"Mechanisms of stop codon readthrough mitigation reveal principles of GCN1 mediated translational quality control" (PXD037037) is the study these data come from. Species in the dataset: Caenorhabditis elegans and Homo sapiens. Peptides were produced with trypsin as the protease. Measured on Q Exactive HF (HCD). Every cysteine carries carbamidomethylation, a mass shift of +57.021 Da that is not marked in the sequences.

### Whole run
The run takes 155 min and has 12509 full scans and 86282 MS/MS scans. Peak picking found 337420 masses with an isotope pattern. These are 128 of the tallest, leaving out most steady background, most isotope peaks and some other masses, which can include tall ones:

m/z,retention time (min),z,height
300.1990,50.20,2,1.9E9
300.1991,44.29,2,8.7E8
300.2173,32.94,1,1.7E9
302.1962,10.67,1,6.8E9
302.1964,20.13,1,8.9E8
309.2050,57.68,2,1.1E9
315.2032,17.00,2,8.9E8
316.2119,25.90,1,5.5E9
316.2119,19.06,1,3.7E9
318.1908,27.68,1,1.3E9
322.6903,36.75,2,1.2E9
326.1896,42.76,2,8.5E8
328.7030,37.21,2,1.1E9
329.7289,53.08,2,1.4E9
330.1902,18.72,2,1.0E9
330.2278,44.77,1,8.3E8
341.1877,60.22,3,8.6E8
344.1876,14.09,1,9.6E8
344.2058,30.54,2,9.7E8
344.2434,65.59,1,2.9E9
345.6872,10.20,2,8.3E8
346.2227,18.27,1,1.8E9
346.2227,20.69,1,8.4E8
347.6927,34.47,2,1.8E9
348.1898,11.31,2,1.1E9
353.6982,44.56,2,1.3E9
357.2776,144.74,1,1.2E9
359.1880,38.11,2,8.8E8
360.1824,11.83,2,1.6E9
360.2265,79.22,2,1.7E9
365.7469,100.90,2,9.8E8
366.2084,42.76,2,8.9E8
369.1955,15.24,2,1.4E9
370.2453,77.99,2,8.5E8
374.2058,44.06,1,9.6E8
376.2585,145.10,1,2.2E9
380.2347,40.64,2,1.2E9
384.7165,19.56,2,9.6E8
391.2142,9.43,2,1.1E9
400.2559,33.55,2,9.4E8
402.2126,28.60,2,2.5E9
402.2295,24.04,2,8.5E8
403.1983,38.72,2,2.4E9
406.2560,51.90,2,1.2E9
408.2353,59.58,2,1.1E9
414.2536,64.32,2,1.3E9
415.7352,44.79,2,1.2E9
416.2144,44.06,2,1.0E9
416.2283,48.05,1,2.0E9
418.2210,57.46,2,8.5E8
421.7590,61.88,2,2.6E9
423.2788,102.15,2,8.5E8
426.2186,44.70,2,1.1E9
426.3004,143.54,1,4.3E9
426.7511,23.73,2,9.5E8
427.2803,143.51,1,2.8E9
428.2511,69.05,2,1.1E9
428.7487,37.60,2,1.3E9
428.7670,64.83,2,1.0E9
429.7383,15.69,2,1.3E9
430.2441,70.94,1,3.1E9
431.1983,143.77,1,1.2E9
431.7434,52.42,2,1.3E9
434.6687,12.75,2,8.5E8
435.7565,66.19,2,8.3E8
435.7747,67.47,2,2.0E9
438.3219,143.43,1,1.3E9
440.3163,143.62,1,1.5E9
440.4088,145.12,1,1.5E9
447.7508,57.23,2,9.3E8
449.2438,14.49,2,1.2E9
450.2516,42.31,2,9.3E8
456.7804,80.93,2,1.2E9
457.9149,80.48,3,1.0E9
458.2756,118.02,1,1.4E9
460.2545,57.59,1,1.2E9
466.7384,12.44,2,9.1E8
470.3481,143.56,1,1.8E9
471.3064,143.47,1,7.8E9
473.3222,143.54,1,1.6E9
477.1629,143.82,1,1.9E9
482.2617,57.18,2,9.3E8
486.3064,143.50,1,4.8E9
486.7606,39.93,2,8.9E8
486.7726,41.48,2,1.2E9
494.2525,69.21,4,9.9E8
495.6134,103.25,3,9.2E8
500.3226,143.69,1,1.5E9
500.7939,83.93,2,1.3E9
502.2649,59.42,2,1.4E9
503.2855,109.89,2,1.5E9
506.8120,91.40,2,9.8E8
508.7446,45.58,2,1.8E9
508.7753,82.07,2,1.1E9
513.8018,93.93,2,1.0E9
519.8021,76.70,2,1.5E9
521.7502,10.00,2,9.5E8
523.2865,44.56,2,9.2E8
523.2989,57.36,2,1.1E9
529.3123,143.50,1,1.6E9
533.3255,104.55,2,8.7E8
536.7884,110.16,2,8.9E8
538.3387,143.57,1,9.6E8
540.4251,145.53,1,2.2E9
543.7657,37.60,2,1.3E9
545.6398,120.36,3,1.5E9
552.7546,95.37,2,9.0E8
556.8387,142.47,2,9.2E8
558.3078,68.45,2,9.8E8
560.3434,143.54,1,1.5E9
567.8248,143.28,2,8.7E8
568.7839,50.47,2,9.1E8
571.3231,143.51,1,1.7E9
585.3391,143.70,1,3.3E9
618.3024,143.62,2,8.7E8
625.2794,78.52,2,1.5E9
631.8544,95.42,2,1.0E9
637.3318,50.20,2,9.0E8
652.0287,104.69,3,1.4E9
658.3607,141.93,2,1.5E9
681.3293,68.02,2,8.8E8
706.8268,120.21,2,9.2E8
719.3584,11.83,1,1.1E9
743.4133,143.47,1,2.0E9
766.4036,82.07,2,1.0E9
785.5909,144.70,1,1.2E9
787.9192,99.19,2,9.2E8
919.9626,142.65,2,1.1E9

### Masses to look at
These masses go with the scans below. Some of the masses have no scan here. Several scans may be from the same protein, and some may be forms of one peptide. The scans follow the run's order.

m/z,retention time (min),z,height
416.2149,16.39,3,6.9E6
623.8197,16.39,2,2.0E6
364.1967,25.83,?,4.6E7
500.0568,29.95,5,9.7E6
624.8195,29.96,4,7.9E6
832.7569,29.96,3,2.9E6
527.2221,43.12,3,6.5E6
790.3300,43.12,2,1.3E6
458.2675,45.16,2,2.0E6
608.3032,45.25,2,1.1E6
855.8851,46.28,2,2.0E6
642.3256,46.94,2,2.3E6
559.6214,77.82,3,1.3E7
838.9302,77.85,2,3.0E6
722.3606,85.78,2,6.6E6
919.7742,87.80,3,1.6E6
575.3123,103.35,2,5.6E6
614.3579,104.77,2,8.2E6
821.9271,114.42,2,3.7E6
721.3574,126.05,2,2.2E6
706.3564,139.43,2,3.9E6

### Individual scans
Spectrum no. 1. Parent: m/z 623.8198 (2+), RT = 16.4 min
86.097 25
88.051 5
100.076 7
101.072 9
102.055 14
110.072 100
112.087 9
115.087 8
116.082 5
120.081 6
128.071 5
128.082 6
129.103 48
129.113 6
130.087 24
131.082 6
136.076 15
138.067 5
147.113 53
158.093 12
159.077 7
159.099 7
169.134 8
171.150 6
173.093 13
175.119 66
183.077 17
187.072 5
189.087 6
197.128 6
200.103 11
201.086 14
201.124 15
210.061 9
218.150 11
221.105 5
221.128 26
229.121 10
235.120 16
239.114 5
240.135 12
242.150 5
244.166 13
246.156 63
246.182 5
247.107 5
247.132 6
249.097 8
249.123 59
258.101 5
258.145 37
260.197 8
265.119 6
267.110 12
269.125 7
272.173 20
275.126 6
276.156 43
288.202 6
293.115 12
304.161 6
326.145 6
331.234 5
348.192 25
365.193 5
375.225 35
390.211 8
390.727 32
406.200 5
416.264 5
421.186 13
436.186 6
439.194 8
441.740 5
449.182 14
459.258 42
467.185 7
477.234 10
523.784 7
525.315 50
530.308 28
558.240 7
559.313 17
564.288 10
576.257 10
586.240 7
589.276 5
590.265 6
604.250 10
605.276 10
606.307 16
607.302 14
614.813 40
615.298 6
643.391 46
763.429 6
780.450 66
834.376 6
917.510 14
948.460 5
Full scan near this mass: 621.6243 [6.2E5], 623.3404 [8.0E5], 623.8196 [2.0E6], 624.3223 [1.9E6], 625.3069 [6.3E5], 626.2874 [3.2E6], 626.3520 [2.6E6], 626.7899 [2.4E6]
Annotation:
m/z 110.072: immonium H
m/z 175.119: y1
m/z 780.450: y6
m/z 643.391: y5
m/z 459.258: y7++
m/z 614.813: p-H2O++
m/z 390.727: y6++
m/z 530.308: y4
m/z 86.097: immonium L/I
m/z 183.077: b2-H2O
m/z 102.055: a1
m/z 201.086: b2
m/z 917.510: y7
m/z 449.182: b4-H2O
m/z 173.093: a2
m/z 158.093: y1-NH3
m/z 576.257: a5
m/z 604.250: b5
m/z 101.072: immonium Q
m/z 112.087: immonium R-NH3
m/z 439.194: a4
m/z 467.185: b4
m/z 523.784: y8++
m/z 586.240: b5-H2O
m/z 129.113: immonium R
m/z 288.202: y2
m/z 615.298: p-NH3++
m/z 763.429: y6-NH3
m/z 365.193: internal-HLN
m/z 416.264: y3
Proposed peptides:
- EAEHHLNQIR	99%
From: BRO1 domain-containing protein (ego-2, H8ESG1)

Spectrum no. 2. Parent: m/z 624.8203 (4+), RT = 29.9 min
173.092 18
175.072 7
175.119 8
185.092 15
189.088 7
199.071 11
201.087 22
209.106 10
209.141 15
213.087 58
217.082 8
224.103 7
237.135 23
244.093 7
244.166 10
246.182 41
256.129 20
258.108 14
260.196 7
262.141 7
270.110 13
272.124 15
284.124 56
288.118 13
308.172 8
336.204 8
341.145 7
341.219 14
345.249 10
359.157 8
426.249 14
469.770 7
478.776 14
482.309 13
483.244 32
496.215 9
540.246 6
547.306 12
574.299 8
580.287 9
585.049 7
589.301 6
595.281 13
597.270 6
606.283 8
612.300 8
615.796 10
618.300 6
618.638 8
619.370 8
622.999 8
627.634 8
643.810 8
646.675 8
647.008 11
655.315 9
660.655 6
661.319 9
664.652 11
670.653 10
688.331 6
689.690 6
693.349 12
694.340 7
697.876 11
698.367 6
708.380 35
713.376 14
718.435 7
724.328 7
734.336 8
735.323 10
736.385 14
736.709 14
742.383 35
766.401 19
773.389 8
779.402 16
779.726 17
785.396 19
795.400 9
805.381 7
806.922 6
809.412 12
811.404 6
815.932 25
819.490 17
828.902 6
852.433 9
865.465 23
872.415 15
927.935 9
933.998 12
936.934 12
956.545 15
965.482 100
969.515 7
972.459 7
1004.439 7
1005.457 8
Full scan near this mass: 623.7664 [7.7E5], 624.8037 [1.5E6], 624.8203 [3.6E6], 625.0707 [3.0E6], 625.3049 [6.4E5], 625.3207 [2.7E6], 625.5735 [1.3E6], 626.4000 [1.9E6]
Annotation:
m/z 965.482: b10
m/z 246.182: y2
m/z 742.383: y20+++
m/z 483.244: b10++
m/z 815.932: y14++
m/z 865.465: y15++
m/z 766.401: y13++
m/z 785.396: y21+++
m/z 819.490: y7
m/z 272.124: b3
m/z 956.545: y8
m/z 713.376: y19+++
m/z 478.776: y8++
m/z 288.118: internal-AES
m/z 482.309: y4
m/z 270.110: internal-AES-H2O
m/z 933.998: y16++
m/z 547.306: y9++
m/z 647.008: y17+++ iso1
m/z 697.876: y12++
m/z 345.249: y3
m/z 308.172: internal-AHV
m/z 336.204: internal-HVV
m/z 359.157: b4
m/z 622.999: y16+++
m/z 646.675: y17+++
m/z 619.370: y5
m/z 718.435: y6
m/z 969.515: y17++
m/z 341.145: b4-H2O
m/z 469.770: y8-H2O++
m/z 806.922: y14-H2O++
m/z 589.301: y21++++
m/z 689.690: y18+++
Proposed peptides:
- AAESAEAHVVHATEHHTVHHVVK	99%
From: Major facilitator superfamily (MFS) profile domain-containing protein (mct-2, Q9UAT3)

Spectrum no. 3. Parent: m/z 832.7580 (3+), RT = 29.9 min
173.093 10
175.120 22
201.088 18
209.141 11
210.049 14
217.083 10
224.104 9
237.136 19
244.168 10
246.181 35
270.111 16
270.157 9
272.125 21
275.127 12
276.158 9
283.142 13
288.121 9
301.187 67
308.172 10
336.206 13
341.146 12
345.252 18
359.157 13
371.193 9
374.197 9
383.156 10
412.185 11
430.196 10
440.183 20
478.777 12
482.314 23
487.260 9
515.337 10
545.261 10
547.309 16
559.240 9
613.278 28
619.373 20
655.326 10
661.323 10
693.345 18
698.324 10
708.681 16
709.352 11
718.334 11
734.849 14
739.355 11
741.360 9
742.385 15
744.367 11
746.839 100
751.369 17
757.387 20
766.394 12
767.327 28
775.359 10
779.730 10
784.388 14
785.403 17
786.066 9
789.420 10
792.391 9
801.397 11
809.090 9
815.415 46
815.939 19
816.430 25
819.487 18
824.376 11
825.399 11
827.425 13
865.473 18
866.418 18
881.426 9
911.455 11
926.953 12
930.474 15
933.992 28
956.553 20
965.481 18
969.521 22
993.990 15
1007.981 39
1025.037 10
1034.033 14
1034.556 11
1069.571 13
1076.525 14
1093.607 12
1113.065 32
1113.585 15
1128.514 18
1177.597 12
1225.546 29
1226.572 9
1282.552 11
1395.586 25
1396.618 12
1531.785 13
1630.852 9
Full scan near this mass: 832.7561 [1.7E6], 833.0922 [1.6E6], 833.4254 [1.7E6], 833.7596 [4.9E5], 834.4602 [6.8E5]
The same neutral mass as scan 2, at another charge and at about the same time. Shared peaks include scan 2's y9++, y13++, y14++, y15++, y16++, y17++, y20+++ and y21+++.
Annotation:
m/z 1007.981: b19++
m/z 246.181: y2
m/z 1113.065: y20++
m/z 767.327: b8
m/z 933.992: y16++
m/z 482.314: y4
m/z 969.521: y17++
m/z 272.125: b3
m/z 619.373: y5
m/z 757.387: y13-H2O++
m/z 956.553: y8
m/z 815.939: y14++
m/z 965.481: b10
m/z 866.418: b9
m/z 345.252: y3
m/z 865.473: y15++
m/z 819.487: y7
m/z 785.403: y21+++
m/z 547.309: y9++
m/z 270.111: internal-AES-H2O
m/z 742.385: y20+++
m/z 1034.033: y18++
m/z 1076.525: b20++
m/z 1069.571: y19++
m/z 359.157: b4
m/z 336.206: internal-HVV
m/z 1531.785: y13
m/z 341.146: b4-H2O
m/z 478.777: y8++
m/z 1093.607: y9
m/z 1177.597: y21++
m/z 766.394: y13++
m/z 412.185: b5-H2O
m/z 430.196: b5
m/z 308.172: internal-AHV
m/z 1025.037: y18-H2O++
m/z 559.240: b6
m/z 288.121: internal-AES
m/z 1630.852: y14
m/z 374.197: internal-VHH
Proposed peptides:
- AAESAEAHVVHATEHHTVHHVVK	99%
From: Major facilitator superfamily (MFS) profile domain-containing protein (mct-2, Q9UAT3)

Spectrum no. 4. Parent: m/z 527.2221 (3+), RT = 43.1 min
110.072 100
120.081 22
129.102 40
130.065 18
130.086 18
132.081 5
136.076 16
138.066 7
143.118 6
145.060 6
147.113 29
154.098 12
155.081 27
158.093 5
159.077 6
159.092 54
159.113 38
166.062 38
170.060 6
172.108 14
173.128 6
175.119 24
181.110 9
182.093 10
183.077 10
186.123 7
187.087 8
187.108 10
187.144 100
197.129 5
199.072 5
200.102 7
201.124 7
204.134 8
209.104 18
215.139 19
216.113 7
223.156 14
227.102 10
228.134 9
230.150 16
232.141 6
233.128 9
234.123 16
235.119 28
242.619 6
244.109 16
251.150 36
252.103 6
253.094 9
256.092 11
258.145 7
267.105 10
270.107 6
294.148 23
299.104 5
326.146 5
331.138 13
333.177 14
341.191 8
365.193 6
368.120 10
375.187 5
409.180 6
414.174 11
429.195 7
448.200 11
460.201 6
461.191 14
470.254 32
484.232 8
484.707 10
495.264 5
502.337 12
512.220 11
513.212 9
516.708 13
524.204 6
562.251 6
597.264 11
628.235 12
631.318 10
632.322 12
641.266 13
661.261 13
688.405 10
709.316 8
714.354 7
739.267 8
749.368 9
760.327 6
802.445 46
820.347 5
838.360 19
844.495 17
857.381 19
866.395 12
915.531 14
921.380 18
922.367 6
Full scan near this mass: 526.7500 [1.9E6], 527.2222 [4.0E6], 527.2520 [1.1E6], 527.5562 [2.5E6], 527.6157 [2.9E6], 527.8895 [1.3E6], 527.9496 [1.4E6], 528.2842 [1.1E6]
Annotation:
m/z 110.072: immonium H
m/z 159.092: immonium W
m/z 129.102: y1-H2O
m/z 147.113: y1
m/z 294.148: y2
m/z 857.381: y7-CH4SO
m/z 921.380: y7
m/z 130.086: y1-NH3
m/z 230.150: y2-CH4SO
m/z 136.076: immonium Y
m/z 461.191: y7++
m/z 172.108: a2
m/z 641.266: b6-H2O
m/z 331.138: y5++
m/z 516.708: y8-H2O++
m/z 661.261: y5
m/z 628.235: internal-PYHDD
m/z 597.264: y5-CH4SO
m/z 512.220: b5-H2O
m/z 182.093: b2-H2O
m/z 368.120: internal-HDD
m/z 183.077: b2-NH3
m/z 513.212: b5-NH3
m/z 429.195: y7-CH4SO++
m/z 200.102: b2
m/z 460.201: y4-CH4SO
m/z 270.107: b3-NH3
m/z 760.327: y6-CH4SO
m/z 409.180: y3
m/z 524.204: y4
m/z 326.146: b4-H2O
Proposed peptides:
- QASGWEPYHDDM[+15.9949]K	99%
From: Ectonucleotide pyrophosphatase/phosphodiesterase family member 6 (CELE_T03G6.3, Q22129)

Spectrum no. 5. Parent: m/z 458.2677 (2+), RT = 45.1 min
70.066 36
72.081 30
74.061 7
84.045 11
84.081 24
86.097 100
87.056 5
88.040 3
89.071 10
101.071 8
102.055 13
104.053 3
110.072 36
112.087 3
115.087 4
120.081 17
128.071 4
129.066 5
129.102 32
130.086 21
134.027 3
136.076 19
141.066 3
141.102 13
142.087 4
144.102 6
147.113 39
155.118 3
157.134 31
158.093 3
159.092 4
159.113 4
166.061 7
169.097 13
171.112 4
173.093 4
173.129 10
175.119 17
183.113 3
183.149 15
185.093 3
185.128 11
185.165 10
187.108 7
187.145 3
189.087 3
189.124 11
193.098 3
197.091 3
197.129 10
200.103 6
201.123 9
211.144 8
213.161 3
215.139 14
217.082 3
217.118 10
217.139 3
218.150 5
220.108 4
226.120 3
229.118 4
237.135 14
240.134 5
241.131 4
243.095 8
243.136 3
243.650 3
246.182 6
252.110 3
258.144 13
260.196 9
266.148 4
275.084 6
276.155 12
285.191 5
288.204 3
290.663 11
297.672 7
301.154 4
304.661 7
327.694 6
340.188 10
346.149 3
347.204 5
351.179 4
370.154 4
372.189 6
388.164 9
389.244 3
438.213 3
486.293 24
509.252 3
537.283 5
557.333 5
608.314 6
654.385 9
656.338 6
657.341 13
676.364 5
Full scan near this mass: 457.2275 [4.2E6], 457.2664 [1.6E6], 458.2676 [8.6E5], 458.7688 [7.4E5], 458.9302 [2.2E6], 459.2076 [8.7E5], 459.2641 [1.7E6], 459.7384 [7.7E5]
Annotation: none made
Proposed peptides: no reliable match

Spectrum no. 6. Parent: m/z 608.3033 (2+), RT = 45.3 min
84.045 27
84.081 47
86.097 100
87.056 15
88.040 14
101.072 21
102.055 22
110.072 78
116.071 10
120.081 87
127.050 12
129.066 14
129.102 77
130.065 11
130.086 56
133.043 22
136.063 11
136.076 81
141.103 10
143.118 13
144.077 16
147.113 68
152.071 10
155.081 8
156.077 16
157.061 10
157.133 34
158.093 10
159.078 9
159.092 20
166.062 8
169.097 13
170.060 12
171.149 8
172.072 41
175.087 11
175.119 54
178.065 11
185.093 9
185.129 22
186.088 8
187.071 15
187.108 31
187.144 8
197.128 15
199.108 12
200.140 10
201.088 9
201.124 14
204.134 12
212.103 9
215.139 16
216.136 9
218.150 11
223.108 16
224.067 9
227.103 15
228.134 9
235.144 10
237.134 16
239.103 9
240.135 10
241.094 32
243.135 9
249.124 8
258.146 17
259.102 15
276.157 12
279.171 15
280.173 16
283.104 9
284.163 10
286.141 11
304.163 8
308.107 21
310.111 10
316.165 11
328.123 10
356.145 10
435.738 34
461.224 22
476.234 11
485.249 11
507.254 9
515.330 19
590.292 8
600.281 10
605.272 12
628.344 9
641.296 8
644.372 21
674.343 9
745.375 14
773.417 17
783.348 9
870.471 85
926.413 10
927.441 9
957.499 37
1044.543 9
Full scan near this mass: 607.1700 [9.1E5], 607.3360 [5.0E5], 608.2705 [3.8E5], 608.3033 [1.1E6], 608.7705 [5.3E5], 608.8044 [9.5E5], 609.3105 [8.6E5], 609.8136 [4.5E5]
Annotation:
m/z 86.097: immonium L/I
m/z 870.471: y7
m/z 175.119: y1
m/z 172.072: b2
m/z 957.499: y8
m/z 435.738: y7++
m/z 241.094: b3-H2O
m/z 84.045: immonium E-H2O
m/z 102.055: immonium E
m/z 644.372: y5
m/z 101.072: immonium Q
m/z 515.330: y4
m/z 773.417: y6
m/z 144.077: a2
m/z 259.102: b3
m/z 87.056: a1
m/z 158.093: y1-NH3
m/z 356.145: internal-PEE
m/z 328.123: b4-H2O
m/z 1044.543: y9
Proposed peptides:
- NGSSPEELQVR	99%
From: BRO1 domain-containing protein (ego-2, H8ESG1)

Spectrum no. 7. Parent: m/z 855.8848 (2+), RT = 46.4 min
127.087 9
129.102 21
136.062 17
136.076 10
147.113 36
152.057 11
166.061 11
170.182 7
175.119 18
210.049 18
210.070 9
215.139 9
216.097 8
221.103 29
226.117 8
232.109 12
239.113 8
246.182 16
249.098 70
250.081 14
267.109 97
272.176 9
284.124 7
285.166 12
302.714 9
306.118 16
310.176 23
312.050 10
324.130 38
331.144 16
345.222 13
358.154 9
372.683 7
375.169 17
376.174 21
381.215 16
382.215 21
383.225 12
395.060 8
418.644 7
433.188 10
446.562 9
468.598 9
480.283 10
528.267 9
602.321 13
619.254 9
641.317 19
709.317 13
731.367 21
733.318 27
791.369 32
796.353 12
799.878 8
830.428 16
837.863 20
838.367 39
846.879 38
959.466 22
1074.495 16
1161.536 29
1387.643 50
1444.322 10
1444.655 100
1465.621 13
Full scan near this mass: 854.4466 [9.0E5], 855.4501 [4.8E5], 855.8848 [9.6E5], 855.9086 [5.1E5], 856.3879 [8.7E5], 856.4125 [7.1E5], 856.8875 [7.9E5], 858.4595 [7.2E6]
Annotation:
m/z 1444.655: y13
m/z 267.109: b2
m/z 249.098: b2-H2O
m/z 1387.643: y12
m/z 324.130: b3
m/z 846.879: p-H2O++
m/z 791.369: y14++
m/z 1161.536: y10
m/z 733.318: b13++
m/z 959.466: y8
m/z 731.367: y6
m/z 175.119: y1
m/z 830.428: y7
m/z 1074.495: y9
m/z 306.118: b3-H2O
m/z 1465.621: b13
m/z 602.321: y5
m/z 345.222: y3
m/z 619.254: b11++
m/z 239.113: a2
m/z 284.124: internal-GPE
Proposed peptides:
- EHGPESDEVEQEVAR	99%
From: Ectonucleotide pyrophosphatase/phosphodiesterase family member 6 (CELE_T03G6.3, Q22129)

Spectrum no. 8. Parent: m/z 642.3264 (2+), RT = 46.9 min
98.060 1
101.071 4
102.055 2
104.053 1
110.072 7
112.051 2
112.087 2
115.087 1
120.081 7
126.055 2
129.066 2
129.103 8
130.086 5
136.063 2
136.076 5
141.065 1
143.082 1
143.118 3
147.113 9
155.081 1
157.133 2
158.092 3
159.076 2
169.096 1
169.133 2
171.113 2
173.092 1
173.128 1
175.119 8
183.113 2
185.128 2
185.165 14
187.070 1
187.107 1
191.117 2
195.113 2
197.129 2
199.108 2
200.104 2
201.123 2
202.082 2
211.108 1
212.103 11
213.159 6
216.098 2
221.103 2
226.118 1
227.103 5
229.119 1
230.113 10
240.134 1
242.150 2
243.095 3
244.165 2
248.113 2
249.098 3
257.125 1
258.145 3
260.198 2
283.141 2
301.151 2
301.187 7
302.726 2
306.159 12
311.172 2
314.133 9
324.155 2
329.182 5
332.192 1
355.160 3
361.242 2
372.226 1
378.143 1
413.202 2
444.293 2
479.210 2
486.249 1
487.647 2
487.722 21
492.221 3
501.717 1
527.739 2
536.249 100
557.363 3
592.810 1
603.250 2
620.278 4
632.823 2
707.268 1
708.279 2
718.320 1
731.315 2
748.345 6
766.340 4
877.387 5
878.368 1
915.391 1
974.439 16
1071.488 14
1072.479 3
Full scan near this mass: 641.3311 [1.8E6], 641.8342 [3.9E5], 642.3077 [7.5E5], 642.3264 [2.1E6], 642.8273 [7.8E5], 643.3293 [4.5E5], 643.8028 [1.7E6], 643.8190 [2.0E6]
Annotation:
m/z 536.249: y9++
m/z 487.722: y8++
m/z 974.439: y8
m/z 1071.488: y9
m/z 185.165: a2
m/z 306.159: y2
m/z 175.119: y1
m/z 213.159: b2
m/z 748.345: y6
m/z 227.103: internal-PE
m/z 877.387: y7
m/z 101.071: immonium Q
m/z 620.278: y5
m/z 492.221: y4
m/z 158.092: y1-NH3
m/z 355.160: internal-PEQ
m/z 199.108: internal-PE-CO
m/z 195.113: internal-PP
m/z 102.055: immonium E
m/z 197.129: internal-VP
m/z 169.133: internal-VP-CO
m/z 479.210: y8-NH3++
m/z 159.076: internal-GE-CO
m/z 731.315: y6-NH3
m/z 112.087: immonium R-NH3
m/z 324.155: internal-PPE
m/z 527.739: y9-NH3++
m/z 603.250: y5-NH3
m/z 104.053: immonium M
m/z 257.125: internal-QQ
m/z 187.070: internal-GE
Proposed peptides:
- IVPPEQQGEMR	99%
From: BRO1 domain-containing protein (ego-2, H8ESG1)

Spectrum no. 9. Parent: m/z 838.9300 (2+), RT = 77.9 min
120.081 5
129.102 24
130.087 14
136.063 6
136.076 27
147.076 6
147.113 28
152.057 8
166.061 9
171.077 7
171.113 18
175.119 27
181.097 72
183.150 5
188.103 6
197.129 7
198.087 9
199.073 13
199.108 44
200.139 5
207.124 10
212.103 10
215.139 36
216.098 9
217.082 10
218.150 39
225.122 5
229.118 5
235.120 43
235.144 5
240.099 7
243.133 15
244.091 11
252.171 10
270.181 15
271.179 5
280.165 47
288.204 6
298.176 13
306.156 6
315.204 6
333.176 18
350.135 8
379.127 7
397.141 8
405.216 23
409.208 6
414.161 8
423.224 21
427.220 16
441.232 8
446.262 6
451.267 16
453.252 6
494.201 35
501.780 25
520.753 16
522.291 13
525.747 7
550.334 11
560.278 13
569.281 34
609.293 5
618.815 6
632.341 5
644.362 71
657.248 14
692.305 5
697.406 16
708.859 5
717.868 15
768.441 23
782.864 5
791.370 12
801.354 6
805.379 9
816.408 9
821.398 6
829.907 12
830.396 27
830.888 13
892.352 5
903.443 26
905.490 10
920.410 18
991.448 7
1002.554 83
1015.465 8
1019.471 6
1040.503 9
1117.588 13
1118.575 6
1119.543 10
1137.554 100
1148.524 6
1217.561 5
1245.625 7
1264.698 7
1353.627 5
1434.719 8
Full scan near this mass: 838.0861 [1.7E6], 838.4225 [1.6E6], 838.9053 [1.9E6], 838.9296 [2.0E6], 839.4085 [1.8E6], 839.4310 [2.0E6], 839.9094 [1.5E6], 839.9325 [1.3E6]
Annotation:
m/z 1137.554: y11
m/z 644.362: y6
m/z 280.165: internal-PTV-H2O
m/z 218.150: y2
m/z 215.139: a2
m/z 494.201: internal-PHSGD
m/z 569.281: y11++
m/z 147.113: y1
m/z 903.443: y9
m/z 129.102: y1-H2O
m/z 423.224: b4-H2O
m/z 333.176: y3
m/z 520.753: y10++
m/z 427.220: internal-DPTI
m/z 717.868: y14++
m/z 243.133: b2
m/z 130.087: y1-NH3
m/z 522.291: b5-H2O
m/z 298.176: internal-PTV
m/z 560.278: y11-H2O++
m/z 1119.543: y11-H2O
m/z 1040.503: y10
m/z 816.408: y8
m/z 441.232: b4
m/z 1434.719: y14
m/z 446.262: y4
m/z 618.815: y12++
m/z 225.122: b2-H2O
m/z 708.859: y14-H2O++
m/z 200.139: y2-H2O
Proposed peptides:
- ELPTVPHSGDPTIDAK	99%
From: Ectonucleotide pyrophosphatase/phosphodiesterase family member 6 (CELE_T03G6.3, Q22129)
Another precursor seems to contribute: QSSEQDPHAFVYIR (2+), giving y1 175.119, b2 216.098, y2 288.204, y3 451.267, y4 550.334, y5 697.406, y6 768.441, y8 1002.554

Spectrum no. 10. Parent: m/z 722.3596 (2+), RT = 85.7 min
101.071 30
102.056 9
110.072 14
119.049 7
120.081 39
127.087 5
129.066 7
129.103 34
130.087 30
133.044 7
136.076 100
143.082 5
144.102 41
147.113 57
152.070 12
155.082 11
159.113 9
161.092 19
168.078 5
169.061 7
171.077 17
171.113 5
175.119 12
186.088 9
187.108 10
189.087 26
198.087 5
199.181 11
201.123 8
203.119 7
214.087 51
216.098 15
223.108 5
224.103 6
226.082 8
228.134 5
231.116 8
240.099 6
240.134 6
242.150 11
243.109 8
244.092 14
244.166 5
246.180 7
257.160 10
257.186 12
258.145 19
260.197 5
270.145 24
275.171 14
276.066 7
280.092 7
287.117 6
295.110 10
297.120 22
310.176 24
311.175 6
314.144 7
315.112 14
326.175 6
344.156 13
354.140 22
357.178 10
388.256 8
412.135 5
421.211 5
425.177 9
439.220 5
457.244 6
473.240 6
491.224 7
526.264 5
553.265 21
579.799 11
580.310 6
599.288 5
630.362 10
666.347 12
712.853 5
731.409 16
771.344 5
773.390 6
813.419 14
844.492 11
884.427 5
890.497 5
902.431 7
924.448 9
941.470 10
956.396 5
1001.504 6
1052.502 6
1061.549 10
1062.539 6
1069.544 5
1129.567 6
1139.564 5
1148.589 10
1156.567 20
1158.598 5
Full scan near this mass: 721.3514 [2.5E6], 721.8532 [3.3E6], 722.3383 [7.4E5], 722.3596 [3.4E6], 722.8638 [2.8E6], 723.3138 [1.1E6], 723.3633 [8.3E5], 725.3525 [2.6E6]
Annotation:
m/z 136.076: immonium Y
m/z 147.113: y1
m/z 120.081: immonium F
m/z 129.103: y1-H2O
m/z 130.087: y1-NH3
m/z 101.071: immonium Q
m/z 189.087: b2
m/z 310.176: y2
m/z 270.145: b3-H2O
m/z 553.265: y4
m/z 1156.567: y9
m/z 161.092: a2
m/z 171.077: b2-H2O
m/z 813.419: y6
m/z 344.156: internal-SQQ
m/z 666.347: y5
m/z 941.470: y7
m/z 357.178: b4-H2O
m/z 924.448: y7-NH3
m/z 102.056: immonium E
m/z 491.224: internal-SQQF
m/z 1052.502: y8-NH3
m/z 421.211: y3-H2O
m/z 1069.544: y8
m/z 439.220: y3
m/z 526.264: y8-H2O++
Proposed peptides:
- TSVSQQFINEYK	99%
From: Small ribosomal subunit protein mS23 (mrps-23, P34748)

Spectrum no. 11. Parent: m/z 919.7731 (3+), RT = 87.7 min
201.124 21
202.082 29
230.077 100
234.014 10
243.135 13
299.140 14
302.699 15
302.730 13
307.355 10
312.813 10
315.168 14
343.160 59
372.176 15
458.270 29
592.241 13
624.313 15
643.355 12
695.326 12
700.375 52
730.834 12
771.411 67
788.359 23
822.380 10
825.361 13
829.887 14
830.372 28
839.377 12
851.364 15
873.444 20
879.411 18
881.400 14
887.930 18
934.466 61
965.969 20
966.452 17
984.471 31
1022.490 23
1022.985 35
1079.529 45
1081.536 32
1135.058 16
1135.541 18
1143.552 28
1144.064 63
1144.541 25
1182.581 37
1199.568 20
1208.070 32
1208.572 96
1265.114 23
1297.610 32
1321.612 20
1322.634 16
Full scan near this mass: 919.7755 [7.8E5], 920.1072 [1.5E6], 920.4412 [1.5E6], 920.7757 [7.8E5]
Annotation:
m/z 230.077: b2
m/z 771.411: y8
m/z 934.466: y9
m/z 343.160: b3
m/z 700.375: y7
m/z 1182.581: y11
m/z 1022.985: y19++ iso1
m/z 1297.610: y12
m/z 1208.070: y22++
m/z 1081.536: b9
m/z 984.471: b8
m/z 202.082: a2
m/z 458.270: y4
m/z 830.372: b15-NH3++
m/z 1143.552: y21++
m/z 1022.490: y19++
m/z 788.359: b14++
m/z 1199.568: y22-NH3++
m/z 966.452: b8-H2O
m/z 372.176: internal-LEE
m/z 829.887: b15-H2O++
m/z 315.168: a3
m/z 243.135: internal-LE
m/z 643.355: y6
m/z 695.326: b12++
Proposed peptides:
- NDLEELNRPGHNADTFYAGNAPVSR	99%
From: Major facilitator superfamily (MFS) profile domain-containing protein (mct-2, Q9UAT3)

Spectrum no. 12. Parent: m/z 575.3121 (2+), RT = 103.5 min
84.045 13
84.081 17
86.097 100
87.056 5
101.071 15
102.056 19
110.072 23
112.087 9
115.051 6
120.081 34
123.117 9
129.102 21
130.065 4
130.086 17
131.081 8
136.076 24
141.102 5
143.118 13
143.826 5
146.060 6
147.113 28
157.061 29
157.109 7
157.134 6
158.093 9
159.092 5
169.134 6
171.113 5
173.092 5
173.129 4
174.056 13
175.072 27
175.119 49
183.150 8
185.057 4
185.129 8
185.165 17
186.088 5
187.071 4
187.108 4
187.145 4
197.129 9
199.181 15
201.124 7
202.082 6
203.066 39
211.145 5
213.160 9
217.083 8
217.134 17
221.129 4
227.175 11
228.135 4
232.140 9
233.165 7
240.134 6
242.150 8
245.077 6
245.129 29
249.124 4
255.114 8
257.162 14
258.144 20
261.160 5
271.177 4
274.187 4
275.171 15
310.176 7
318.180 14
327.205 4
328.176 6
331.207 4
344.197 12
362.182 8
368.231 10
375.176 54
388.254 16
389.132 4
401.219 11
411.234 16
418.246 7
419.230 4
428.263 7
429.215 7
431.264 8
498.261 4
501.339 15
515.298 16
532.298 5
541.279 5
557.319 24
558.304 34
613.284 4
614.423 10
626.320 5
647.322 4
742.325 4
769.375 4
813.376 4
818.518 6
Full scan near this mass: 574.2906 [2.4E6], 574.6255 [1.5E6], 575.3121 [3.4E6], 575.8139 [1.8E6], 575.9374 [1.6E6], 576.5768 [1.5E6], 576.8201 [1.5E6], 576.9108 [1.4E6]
Annotation:
m/z 86.097: immonium L/I
m/z 203.066: b2
m/z 120.081: immonium F
m/z 147.113: y1
m/z 175.072: a2
m/z 129.102: y1-H2O
m/z 258.144: y2-NH3
m/z 102.056: immonium E
m/z 130.086: y1-NH3
m/z 84.081: immonium K-NH3
m/z 388.254: y3
m/z 501.339: y4
m/z 101.071: immonium Q
m/z 275.171: y2
m/z 257.162: y2-H2O
m/z 318.180: internal-GFI
m/z 84.045: immonium E-H2O
m/z 614.423: y5
m/z 431.264: internal-GFIL
m/z 818.518: y7
m/z 389.132: b4
m/z 185.057: b2-H2O
Proposed peptides:
- SDEGFILIQK	99%
From: BRO1 domain-containing protein (ego-2, H8ESG1)

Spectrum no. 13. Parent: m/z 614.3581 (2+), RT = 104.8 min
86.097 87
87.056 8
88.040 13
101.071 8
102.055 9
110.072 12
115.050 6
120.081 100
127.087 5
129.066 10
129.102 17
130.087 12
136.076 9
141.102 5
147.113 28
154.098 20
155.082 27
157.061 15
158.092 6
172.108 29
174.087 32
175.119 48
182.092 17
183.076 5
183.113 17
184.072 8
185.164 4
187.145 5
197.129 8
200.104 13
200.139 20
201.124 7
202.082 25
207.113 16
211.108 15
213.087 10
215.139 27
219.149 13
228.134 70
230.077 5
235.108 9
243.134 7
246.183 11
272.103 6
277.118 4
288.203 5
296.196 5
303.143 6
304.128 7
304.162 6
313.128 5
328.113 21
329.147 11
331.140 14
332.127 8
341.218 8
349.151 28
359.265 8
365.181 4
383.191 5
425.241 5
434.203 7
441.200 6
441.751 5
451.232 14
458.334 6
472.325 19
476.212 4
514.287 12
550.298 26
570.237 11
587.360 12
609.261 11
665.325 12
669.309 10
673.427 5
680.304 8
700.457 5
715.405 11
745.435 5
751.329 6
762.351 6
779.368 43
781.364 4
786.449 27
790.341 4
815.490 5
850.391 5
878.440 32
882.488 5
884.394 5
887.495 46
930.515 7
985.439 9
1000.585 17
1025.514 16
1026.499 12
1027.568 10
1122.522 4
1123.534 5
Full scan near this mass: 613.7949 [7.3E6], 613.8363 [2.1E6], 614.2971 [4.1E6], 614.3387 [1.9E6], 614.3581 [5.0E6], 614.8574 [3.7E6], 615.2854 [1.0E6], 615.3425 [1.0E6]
Annotation:
m/z 86.097: immonium L/I
m/z 228.134: b2
m/z 175.119: y1
m/z 887.495: y8
m/z 786.449: y7
m/z 200.139: a2
m/z 472.325: y4
m/z 1000.585: y9
m/z 211.108: b2-NH3
m/z 88.040: immonium D
m/z 715.405: y6
m/z 101.071: immonium Q
m/z 87.056: immonium N
m/z 341.218: b3
m/z 158.092: y1-NH3
m/z 288.203: y2
m/z 425.241: b4-NH3
Proposed peptides:
- LNITAQDAILR	99%
From: BRO1 domain-containing protein (ego-2, H8ESG1)
Another precursor seems to contribute: QAPDDLEVLVK (2+), giving y1 147.113, b2 200.104, y2 246.183, y3 359.265, y4 458.334, y6 700.457, y7 815.490, y8 930.515, y9 1027.568

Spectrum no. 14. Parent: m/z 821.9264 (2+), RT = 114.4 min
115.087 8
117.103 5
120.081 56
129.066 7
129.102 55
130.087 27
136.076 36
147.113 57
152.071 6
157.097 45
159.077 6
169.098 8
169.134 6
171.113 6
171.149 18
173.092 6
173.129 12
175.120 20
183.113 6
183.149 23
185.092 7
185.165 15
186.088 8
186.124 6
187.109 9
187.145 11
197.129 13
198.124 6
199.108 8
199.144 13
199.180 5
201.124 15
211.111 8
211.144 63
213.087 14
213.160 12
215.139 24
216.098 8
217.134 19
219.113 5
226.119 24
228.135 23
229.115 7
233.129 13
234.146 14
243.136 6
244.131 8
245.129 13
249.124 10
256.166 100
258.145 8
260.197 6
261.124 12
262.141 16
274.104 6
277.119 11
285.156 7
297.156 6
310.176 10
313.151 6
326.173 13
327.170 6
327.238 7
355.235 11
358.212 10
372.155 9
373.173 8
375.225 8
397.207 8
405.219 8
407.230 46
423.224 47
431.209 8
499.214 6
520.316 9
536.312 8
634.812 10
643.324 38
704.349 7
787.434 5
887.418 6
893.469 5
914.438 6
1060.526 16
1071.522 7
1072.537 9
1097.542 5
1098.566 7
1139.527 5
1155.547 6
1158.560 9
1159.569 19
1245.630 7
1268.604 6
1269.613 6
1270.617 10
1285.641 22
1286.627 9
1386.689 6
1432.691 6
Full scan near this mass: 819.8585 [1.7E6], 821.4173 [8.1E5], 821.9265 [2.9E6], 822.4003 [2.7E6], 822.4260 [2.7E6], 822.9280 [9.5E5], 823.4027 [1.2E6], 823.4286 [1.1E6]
Annotation:
m/z 211.144: b2
m/z 147.113: y1
m/z 120.081: immonium F
m/z 129.102: y1-H2O
m/z 643.324: y12++
m/z 130.087: y1-NH3
m/z 183.149: a2
m/z 1285.641: y12
m/z 1060.526: y10
m/z 262.141: y2
m/z 358.212: b3
m/z 634.812: y12-NH3++
m/z 372.155: internal-ADNA
m/z 375.225: y3
m/z 244.131: y2-H2O
m/z 1155.547: b11
m/z 1432.691: y13
m/z 274.104: internal-SAD
m/z 313.151: internal-PQS
m/z 499.214: internal-PQSAD
m/z 787.434: y7
Proposed peptides:
- IPFPQSADNANLLDK	99%
From: Dynein heavy chain 7, axonemal (CELE_W05H9.2, Q23178)

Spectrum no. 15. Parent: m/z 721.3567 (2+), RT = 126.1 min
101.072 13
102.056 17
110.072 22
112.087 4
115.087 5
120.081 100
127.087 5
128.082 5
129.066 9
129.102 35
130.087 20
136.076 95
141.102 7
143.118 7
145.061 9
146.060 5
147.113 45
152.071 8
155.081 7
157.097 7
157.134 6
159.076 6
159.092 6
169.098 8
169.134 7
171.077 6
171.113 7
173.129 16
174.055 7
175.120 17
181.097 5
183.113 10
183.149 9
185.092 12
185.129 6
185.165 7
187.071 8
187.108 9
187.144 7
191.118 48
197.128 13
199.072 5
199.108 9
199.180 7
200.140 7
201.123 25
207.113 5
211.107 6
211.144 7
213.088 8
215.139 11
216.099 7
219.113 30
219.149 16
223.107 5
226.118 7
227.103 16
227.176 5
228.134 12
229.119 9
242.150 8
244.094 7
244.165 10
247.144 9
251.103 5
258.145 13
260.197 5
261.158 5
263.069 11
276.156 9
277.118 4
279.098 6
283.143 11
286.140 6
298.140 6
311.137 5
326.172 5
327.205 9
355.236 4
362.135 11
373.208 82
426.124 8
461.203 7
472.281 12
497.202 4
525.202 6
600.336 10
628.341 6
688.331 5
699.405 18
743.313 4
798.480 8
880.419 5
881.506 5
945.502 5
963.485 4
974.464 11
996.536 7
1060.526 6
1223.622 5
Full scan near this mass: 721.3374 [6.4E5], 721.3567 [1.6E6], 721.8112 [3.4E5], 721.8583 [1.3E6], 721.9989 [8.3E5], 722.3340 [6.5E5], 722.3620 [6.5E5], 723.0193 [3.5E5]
Annotation:
m/z 120.081: immonium F
m/z 136.076: immonium Y
m/z 373.208: y3
m/z 191.118: a2
m/z 147.113: y1
m/z 129.102: y1-H2O
m/z 219.113: b2
m/z 130.087: y1-NH3
m/z 699.405: y6
m/z 102.056: immonium E
m/z 227.103: internal-PE
m/z 197.128: internal-VP
m/z 258.145: y2-H2O
m/z 101.072: immonium Q
m/z 472.281: y4
m/z 228.134: internal-VQ
m/z 263.069: internal-DM[+15.9949]
m/z 283.143: internal-FY-CO
m/z 600.336: y5
m/z 199.108: internal-PE-CO
m/z 327.205: internal-VVQ
m/z 276.156: y2
m/z 798.480: y7
m/z 169.134: internal-VP-CO
m/z 996.536: y9-CH4SO
m/z 200.140: internal-VQ-CO
m/z 1060.526: y9
m/z 525.202: internal-YDM[+15.9949]V
m/z 279.098: internal-YD
m/z 1223.622: y10
m/z 326.172: internal-VPE
m/z 945.502: y8
m/z 311.137: internal-FY
m/z 881.506: y8-CH4SO
m/z 251.103: internal-YD-CO
m/z 497.202: b4
m/z 743.313: b6
Proposed peptides:
- AFYDM[+15.9949]VVQVPEK	99%
From: Ectonucleotide pyrophosphatase/phosphodiesterase family member 6 (CELE_T03G6.3, Q22129)

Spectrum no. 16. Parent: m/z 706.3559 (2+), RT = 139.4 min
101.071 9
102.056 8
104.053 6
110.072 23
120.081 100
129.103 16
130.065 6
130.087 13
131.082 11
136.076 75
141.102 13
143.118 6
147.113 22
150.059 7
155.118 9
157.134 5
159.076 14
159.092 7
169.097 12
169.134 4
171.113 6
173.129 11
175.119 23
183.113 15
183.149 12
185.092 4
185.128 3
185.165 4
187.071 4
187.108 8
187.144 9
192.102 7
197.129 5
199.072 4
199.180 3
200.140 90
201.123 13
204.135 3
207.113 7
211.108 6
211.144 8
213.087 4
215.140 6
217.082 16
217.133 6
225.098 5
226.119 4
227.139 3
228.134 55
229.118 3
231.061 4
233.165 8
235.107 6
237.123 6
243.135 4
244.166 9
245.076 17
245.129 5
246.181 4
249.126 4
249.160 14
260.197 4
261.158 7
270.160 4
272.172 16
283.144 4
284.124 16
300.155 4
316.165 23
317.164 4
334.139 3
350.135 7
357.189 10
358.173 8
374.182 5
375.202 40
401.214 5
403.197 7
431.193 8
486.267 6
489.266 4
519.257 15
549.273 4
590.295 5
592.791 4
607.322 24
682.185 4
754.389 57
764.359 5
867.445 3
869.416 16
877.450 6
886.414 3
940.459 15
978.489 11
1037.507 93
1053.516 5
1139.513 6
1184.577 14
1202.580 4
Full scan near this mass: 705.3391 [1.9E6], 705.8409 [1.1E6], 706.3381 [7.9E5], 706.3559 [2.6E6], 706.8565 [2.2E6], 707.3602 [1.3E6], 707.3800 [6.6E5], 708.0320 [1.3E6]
Annotation:
m/z 120.081: immonium F
m/z 1037.507: y9
m/z 200.140: a2
m/z 136.076: immonium Y
m/z 754.389: y6
m/z 228.134: b2
m/z 375.202: b3
m/z 607.322: y5
m/z 316.165: internal-FPA
m/z 175.119: y1
m/z 284.124: internal-PAD
m/z 869.416: y7
m/z 940.459: y8
m/z 519.257: y9++
m/z 159.076: internal-AD-CO
m/z 1184.577: y10
m/z 141.102: internal-PA-CO
m/z 169.097: internal-PA
m/z 357.189: b3-H2O
m/z 358.173: b3-NH3
m/z 233.165: internal-LF-CO
m/z 431.193: internal-FPAD
m/z 207.113: internal-YA-CO
m/z 261.158: internal-LF
m/z 217.133: internal-FP-CO
m/z 235.107: internal-YA
m/z 211.108: b2-NH3
m/z 590.295: y5-NH3
m/z 245.129: internal-FP
m/z 592.791: y10++
m/z 187.071: internal-AD
m/z 334.139: internal-ADF
Proposed peptides:
- NLFPADFPYATR	99%
From: polyribonucleotide nucleotidyltransferase (pnpt-1, Q965N3)

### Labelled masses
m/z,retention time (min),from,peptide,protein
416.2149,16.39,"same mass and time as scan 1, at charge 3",EAEHHLNQIR,ego-2
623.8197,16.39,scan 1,EAEHHLNQIR,ego-2
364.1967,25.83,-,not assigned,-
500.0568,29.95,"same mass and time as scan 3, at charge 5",AAESAEAHVVHATEHHTVHHVVK,mct-2
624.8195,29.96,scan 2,AAESAEAHVVHATEHHTVHHVVK,mct-2
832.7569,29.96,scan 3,AAESAEAHVVHATEHHTVHHVVK,mct-2
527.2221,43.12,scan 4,QASGWEPYHDDM[+15.9949]K,Ectonucleotide pyrophosphatase/phosphodiesterase family member 6 (Q22129)
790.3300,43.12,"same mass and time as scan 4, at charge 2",QASGWEPYHDDM[+15.9949]K,Ectonucleotide pyrophosphatase/phosphodiesterase family member 6 (Q22129)
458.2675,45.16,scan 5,not assigned,-
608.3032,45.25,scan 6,NGSSPEELQVR,ego-2
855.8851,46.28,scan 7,EHGPESDEVEQEVAR,Ectonucleotide pyrophosphatase/phosphodiesterase family member 6 (Q22129)
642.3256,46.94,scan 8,IVPPEQQGEMR,ego-2
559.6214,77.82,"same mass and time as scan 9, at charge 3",ELPTVPHSGDPTIDAK,Ectonucleotide pyrophosphatase/phosphodiesterase family member 6 (Q22129)
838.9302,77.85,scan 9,ELPTVPHSGDPTIDAK,Ectonucleotide pyrophosphatase/phosphodiesterase family member 6 (Q22129)
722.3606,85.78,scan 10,TSVSQQFINEYK,mrps-23
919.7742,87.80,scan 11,NDLEELNRPGHNADTFYAGNAPVSR,mct-2
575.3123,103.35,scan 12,SDEGFILIQK,ego-2
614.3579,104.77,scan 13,LNITAQDAILR,ego-2
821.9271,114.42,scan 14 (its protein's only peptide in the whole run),IPFPQSADNANLLDK,"Dynein heavy chain 7, axonemal (Q23178) (rests on one peptide)"
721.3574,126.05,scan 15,AFYDM[+15.9949]VVQVPEK,Ectonucleotide pyrophosphatase/phosphodiesterase family member 6 (Q22129)
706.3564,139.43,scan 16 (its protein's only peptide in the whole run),NLFPADFPYATR,pnpt-1 (rests on one peptide)

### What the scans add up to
- Scans 1, 6, 8, 12 and 13: 5 peptides of BRO1 domain-containing protein (ego-2, H8ESG1). These scans cover residues 505-514, 558-579, 640-650 and 735-744 of its 1494 residues.
- Scans 2, 3 and 11: 2 peptides of Major facilitator superfamily (MFS) profile domain-containing protein (mct-2, Q9UAT3). These scans cover residues 260-284 and 294-316 of its 544 residues.
- Scans 4, 7, 9 and 15: 4 peptides of Ectonucleotide pyrophosphatase/phosphodiesterase family member 6 (CELE_T03G6.3, Q22129). These scans cover residues 144-155, 204-218 and 353-381 of its 465 residues.